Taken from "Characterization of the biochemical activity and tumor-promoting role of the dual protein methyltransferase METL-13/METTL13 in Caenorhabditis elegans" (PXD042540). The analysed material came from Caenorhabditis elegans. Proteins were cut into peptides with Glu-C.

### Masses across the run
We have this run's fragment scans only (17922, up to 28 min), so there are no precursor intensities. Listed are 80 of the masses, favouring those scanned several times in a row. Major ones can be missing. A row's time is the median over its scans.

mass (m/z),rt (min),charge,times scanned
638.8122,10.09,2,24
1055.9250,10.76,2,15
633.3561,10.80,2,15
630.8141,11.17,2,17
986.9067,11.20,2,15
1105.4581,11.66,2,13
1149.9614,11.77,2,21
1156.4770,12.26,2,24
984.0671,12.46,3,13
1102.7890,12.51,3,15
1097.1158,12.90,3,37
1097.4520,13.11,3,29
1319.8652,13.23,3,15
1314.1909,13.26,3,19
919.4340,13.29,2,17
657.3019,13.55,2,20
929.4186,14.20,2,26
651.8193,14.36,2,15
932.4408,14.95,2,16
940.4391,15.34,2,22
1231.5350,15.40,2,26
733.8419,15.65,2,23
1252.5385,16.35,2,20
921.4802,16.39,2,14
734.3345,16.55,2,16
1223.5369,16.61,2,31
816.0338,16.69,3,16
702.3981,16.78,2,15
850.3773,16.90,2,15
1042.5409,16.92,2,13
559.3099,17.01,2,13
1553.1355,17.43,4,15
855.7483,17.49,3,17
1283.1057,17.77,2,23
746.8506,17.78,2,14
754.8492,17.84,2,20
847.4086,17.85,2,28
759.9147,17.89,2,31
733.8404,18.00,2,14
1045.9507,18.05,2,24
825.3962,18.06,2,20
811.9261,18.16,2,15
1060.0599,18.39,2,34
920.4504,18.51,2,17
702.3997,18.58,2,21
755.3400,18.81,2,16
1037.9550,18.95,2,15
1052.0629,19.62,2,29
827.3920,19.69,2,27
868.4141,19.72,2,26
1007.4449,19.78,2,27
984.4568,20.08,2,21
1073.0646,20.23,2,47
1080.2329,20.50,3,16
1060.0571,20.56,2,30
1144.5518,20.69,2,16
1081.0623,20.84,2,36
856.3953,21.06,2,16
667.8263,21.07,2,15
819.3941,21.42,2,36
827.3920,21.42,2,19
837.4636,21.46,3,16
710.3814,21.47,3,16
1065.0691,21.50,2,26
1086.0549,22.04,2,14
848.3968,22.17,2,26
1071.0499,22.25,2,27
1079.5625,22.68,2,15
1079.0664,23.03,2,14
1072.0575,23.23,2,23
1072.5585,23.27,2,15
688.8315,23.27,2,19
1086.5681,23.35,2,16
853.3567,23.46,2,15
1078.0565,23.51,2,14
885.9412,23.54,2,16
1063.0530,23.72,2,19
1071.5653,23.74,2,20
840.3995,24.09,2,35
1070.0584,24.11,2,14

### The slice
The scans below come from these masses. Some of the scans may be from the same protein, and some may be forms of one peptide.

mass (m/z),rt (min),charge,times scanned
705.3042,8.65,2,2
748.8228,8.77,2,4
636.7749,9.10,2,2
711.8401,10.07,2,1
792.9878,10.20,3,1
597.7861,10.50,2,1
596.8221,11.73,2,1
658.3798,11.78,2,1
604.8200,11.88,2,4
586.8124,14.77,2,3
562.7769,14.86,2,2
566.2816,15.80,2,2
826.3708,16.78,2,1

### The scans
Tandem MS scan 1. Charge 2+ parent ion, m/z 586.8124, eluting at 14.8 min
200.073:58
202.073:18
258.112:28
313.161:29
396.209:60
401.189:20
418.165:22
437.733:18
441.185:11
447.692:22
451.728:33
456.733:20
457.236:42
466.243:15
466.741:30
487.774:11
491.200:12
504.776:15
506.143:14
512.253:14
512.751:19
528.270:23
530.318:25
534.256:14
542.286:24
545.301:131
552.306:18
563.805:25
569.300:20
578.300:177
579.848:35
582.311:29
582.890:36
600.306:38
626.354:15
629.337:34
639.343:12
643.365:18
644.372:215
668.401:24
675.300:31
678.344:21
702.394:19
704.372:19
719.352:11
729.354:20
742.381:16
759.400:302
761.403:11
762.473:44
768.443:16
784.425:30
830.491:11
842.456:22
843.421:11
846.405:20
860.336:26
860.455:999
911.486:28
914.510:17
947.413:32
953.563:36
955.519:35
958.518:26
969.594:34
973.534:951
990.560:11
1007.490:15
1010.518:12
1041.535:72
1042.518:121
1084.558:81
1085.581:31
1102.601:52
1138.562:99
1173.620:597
Ranked matches:
#1 AQITDVRQEI	high
Peak annotations: 545.301 y_4, 644.372 y_5, 759.400 y_6, 860.455 y_7, 973.534 y_8, 784.425 b_7, 1041.535 b_9, 528.270 y_4-NH3, 626.354 y_5-H2O, 742.381 y_6-NH3, 843.421 y_7-NH3, 955.519 y_8-H2O, 1084.558 y_9-NH3, 542.286 y_9-H2O²⁺, 512.751 b_9-NH3²⁺, 578.300 precursor-NH3²⁺

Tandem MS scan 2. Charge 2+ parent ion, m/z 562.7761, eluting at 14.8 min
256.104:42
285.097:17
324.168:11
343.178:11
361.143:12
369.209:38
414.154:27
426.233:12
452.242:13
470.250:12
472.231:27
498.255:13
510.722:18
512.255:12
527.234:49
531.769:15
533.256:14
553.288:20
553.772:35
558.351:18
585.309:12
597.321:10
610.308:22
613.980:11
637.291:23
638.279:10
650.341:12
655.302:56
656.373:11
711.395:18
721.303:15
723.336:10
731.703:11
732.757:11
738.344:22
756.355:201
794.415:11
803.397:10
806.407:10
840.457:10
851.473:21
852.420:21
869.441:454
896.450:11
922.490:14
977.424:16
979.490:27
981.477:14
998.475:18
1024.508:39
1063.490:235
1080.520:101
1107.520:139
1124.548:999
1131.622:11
Ranked matches:
#1 (+26.02)-TQITQIEHE	fairly high
Peak annotations: 414.154 y_3, 655.302 y_5, 756.355 y_6, 869.441 y_7, 369.209 b_3, 711.395 b_6, 840.457 b_7, 637.291 y_5-H2O, 638.279 y_5-NH3, 738.344 y_6-H2O, 852.420 y_7-NH3, 979.490 y_8-H2O, 452.242 b_4-H2O, 553.772 precursor-H2O²⁺, 1124.548 precursor

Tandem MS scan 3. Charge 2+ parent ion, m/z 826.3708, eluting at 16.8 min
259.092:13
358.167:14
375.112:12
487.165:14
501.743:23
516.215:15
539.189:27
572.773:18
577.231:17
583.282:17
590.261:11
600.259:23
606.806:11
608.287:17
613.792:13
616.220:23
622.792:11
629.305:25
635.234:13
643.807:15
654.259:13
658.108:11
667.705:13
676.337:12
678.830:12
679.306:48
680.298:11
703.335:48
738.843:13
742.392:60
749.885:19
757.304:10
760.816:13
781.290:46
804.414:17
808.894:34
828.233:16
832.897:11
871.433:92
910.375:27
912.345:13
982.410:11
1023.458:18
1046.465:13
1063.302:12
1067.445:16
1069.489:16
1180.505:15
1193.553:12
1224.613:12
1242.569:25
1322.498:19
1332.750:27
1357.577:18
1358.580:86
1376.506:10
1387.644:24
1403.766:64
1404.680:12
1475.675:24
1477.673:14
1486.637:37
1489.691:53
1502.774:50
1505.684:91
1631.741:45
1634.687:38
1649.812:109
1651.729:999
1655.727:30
Ranked matches:
#1 TYHNLLEGGQEDFE	fairly high
Peak annotations: 539.189 y_4, 781.290 y_7, 516.215 b_4, 629.305 b_5, 742.392 b_6, 871.433 b_7, 1242.569 b_11, 1357.577 b_12, 679.306 b_12²⁺, 1486.637 b_13-H2O

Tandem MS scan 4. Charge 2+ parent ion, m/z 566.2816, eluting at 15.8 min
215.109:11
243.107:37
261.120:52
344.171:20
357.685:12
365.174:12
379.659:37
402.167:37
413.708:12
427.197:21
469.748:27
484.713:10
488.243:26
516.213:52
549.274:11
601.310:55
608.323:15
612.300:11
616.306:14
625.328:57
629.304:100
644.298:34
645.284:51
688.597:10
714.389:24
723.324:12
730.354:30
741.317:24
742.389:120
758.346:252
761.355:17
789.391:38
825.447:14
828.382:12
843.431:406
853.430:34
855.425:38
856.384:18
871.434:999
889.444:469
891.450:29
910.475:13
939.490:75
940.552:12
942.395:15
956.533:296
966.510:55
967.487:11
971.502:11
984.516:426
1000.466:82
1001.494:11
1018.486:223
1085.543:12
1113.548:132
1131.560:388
Ranked matches:
#1 IETYHNLLE	high
Peak annotations: 625.328 y_5, 889.444 y_7, 1018.486 y_8, 644.298 b_5, 758.346 b_6, 871.434 b_7, 984.516 b_8, 1000.466 y_8-H2O, 741.317 b_6-NH3, 853.430 b_7-H2O, 966.510 b_8-H2O, 967.487 b_8-NH3, 616.306 a_5, 730.354 a_6, 843.431 a_7

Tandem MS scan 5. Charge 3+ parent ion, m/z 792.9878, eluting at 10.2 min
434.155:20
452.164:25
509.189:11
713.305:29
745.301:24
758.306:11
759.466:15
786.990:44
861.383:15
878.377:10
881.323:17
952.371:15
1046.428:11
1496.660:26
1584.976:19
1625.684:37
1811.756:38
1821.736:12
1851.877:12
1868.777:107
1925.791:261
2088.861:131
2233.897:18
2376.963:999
Ranked matches:
#1 SGGSYGGGEEASGSGGGYGGGSGKSSHS	fairly high
Peak annotations: 713.305 y_17²⁺, 1496.660 y_18, 1625.684 y_19, 1811.756 y_21, 1868.777 y_22, 1925.791 y_23, 2088.861 y_24, 881.323 b_10, 952.371 b_11, 786.990 precursor-H2O³⁺, 2376.963 precursor

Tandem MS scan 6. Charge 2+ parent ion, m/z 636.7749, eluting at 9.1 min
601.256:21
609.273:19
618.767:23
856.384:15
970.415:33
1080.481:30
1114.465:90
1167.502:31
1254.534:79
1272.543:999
Ranked matches:
#1 ASGSGGGYGGGSGKSS	fairly high
Peak annotations: 856.384 y_10, 970.415 y_12, 1114.465 y_14, 601.256 y_15²⁺, 1080.481 b_14, 1167.502 b_15, 1272.543 precursor

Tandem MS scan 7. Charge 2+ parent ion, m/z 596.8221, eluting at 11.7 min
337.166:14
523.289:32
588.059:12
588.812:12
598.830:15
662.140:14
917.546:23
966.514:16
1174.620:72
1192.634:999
Ranked matches:
#1 (+26.02)-VTQLRHGVQE	very low
Peak annotations: 966.514 y_8, 917.546 b_8, 523.289 b_9²⁺

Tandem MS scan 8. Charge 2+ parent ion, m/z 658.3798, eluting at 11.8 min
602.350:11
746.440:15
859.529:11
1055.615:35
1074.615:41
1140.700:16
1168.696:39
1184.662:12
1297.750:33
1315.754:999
Ranked matches:
#1 LQSQLSKKAALE	fairly high
Peak annotations: 746.440 y_7, 859.529 y_8, 1074.615 y_10, 1055.615 b_10, 1168.696 b_11, 1184.662 y_11-H2O, 1315.754 precursor

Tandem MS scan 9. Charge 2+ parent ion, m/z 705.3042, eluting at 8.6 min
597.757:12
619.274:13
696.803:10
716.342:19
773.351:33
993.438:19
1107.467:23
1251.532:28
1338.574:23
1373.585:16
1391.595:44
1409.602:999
Compared with scan 6, the neutral mass is about 137.06 Da heavier. Moved by the same mass: scan 6's y_10 to 993.438 (y_11 here), y_12 to 1107.467 (y_13 here), y_14 to 1251.532 (y_15 here).
Ranked matches:
#1 ASGSGGGYGGGSGKSSH	fairly high
Peak annotations: 716.342 y_8, 773.351 y_9, 993.438 y_11, 1107.467 y_13, 597.757 y_14²⁺, 1251.532 y_15, 1338.574 y_16, 696.803 precursor-NH3²⁺, 1409.602 precursor

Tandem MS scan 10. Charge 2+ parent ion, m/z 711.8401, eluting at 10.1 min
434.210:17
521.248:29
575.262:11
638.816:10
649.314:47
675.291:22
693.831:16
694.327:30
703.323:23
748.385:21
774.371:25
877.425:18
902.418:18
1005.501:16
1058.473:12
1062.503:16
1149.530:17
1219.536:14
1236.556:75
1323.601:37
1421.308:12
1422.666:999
Ranked matches:
#1 VSSSGQEVQSSAKE	high
Peak annotations: 521.248 y_5, 649.314 y_6, 748.385 y_7, 877.425 y_8, 1005.501 y_9, 1062.503 y_10, 1149.530 y_11, 575.262 y_11²⁺, 1236.556 y_12, 1323.601 y_13, 675.291 b_7, 774.371 b_8, 902.418 b_9, 1219.536 y_12-NH3, 1058.473 b_11-H2O, 703.323 precursor-NH3²⁺, 1422.666 precursor

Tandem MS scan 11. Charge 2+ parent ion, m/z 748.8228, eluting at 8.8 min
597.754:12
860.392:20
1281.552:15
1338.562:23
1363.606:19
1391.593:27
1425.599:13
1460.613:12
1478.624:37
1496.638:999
Relative to scan 9, the neutral mass is about 87.04 Da heavier. Moved by the same mass: that scan's y_9 to 860.392 (y_10 here), y_15 to 1338.562 (y_16 here), y_16 to 1425.599 (y_17 here).
Ranked matches:
#1 ASGSGGGYGGGSGKSSHS	fairly high
Peak annotations: 860.392 y_10, 597.754 y_14²⁺, 1281.552 y_15, 1338.562 y_16, 1425.599 y_17, 1391.593 b_17, 1363.606 a_17, 1496.638 precursor

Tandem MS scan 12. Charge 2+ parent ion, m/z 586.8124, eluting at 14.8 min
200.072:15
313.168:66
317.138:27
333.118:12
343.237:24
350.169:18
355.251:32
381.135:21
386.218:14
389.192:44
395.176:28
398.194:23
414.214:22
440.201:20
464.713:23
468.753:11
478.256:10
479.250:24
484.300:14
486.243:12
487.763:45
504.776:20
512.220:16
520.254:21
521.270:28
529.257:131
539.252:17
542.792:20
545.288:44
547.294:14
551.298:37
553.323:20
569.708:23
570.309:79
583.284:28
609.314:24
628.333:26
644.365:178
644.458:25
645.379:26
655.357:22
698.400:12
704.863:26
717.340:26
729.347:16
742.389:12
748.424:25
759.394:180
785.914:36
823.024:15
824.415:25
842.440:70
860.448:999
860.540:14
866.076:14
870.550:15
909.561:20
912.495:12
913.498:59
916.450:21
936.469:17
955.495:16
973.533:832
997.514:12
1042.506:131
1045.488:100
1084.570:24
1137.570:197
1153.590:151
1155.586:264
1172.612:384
Same precursor as scan 1 and at about the same time. The peaks in common include that scan's y_5, y_6, y_7 and y_8.
Ranked matches:
#1 AQITDVRQEI	high
Peak annotations: 644.365 y_5, 759.394 y_6, 860.448 y_7, 973.533 y_8, 551.298 y_9²⁺, 529.257 b_5, 628.333 b_6, 912.495 b_8, 521.270 b_9²⁺, 842.440 y_7-H2O, 478.256 y_8-H2O²⁺, 1084.570 y_9-NH3, 542.792 y_9-NH3²⁺

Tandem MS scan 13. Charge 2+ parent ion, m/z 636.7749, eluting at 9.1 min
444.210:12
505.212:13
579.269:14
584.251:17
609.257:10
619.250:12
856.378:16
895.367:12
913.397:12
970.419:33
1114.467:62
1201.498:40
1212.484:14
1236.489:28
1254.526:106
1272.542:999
The same precursor as scan 6 and at about the same time. Shared peaks include that scan's y_10, y_12 and y_14.
Ranked matches:
#1 ASGSGGGYGGGSGKSS	high
Peak annotations: 579.269 y_7, 856.378 y_10, 913.397 y_11, 970.419 y_12, 1114.467 y_14, 1201.498 y_15, 584.251 b_15²⁺, 619.250 b_8-H2O, 1272.542 precursor

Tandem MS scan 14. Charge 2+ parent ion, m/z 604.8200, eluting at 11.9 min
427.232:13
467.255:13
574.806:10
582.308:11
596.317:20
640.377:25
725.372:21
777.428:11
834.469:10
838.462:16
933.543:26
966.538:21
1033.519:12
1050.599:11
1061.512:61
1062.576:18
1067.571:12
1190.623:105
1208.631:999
Ranked matches:
#1 (+42.01)-VTQLRHGVQE	low
Peak annotations: 725.372 y_6, 838.462 y_7, 966.538 y_8, 1067.571 y_9, 640.377 b_5, 777.428 b_6, 834.469 b_7, 933.543 b_8, 467.255 b_4-NH3, 596.317 precursor-NH3²⁺

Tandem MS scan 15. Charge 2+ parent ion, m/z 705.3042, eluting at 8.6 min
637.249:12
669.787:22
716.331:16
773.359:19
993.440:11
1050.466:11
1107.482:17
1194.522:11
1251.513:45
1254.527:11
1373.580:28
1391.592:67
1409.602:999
The same precursor as scan 9 and at about the same time. Recurring here: that scan's y_8, y_9, y_11, y_13 and y_15.
Ranked matches:
#1 ASGSGGGYGGGSGKSSH	fairly high
Peak annotations: 716.331 y_8, 773.359 y_9, 993.440 y_11, 1050.466 y_12, 1107.482 y_13, 1194.522 y_14, 1251.513 y_15, 669.787 y_16²⁺, 637.249 b_8, 1254.527 b_16, 1409.602 precursor

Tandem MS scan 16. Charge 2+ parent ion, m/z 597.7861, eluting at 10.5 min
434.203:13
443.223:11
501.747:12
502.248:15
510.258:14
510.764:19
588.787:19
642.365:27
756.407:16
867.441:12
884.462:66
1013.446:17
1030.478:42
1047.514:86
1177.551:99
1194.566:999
Ranked matches:
#1 RKDIENQYE	high
Peak annotations: 642.365 b_5, 756.407 b_6, 884.462 b_7, 1047.514 b_8, 867.441 b_7-NH3, 1030.478 b_8-NH3, 588.787 precursor-H2O²⁺

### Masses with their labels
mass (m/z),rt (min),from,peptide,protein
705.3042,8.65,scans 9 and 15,ASGSGGGYGGGSGKSSH,"KRT9 of Homo sapiens (or a close relative), a contaminant"
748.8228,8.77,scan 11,ASGSGGGYGGGSGKSSHS,"KRT9 of Homo sapiens (or a close relative), a contaminant"
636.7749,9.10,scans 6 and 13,ASGSGGGYGGGSGKSS,"KRT9 of Homo sapiens (or a close relative), a contaminant"
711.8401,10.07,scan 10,VSSSGQEVQSSAKE,"KRT9 of Homo sapiens (or a close relative), a contaminant"
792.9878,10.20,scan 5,SGGSYGGGEEASGSGGGYGGGSGKSSHS,"KRT9 of Homo sapiens (or a close relative), a contaminant"
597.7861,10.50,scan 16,RKDIENQYE,"KRT9 of Homo sapiens (or a close relative), a contaminant"
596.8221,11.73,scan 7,(+26.02)-VTQLRHGVQE (only a guess),"KRT9 of Homo sapiens (or a close relative), a contaminant, if the peptide is right"
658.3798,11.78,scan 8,LQSQLSKKAALE,"KRT9 of Homo sapiens (or a close relative), a contaminant"
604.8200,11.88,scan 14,(+42.01)-VTQLRHGVQE (only a guess),"KRT9 of Homo sapiens (or a close relative), a contaminant, if the peptide is right"
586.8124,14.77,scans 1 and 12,AQITDVRQEI,"KRT9 of Homo sapiens (or a close relative), a contaminant"
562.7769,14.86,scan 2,(+26.02)-TQITQIEHE,"KRT9 of Homo sapiens (or a close relative), a contaminant"
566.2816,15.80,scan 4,IETYHNLLE,"KRT9 of Homo sapiens (or a close relative), a contaminant"
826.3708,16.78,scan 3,TYHNLLEGGQEDFE,"KRT9 of Homo sapiens (or a close relative), a contaminant"

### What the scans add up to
- Scans 1, 2, 3, 4, 5, 6, 8, 9, 10, 11, 12, 13, 15 and 16: 11 peptides of Keratin, type I cytoskeletal 9 (KRT9, P35527, Homo sapiens), a common contaminant. These scans cover residues 338-369, 384-395, 421-430, 451-466 and 596-623 of its 623 residues. Scans 7 and 14 may belong here too.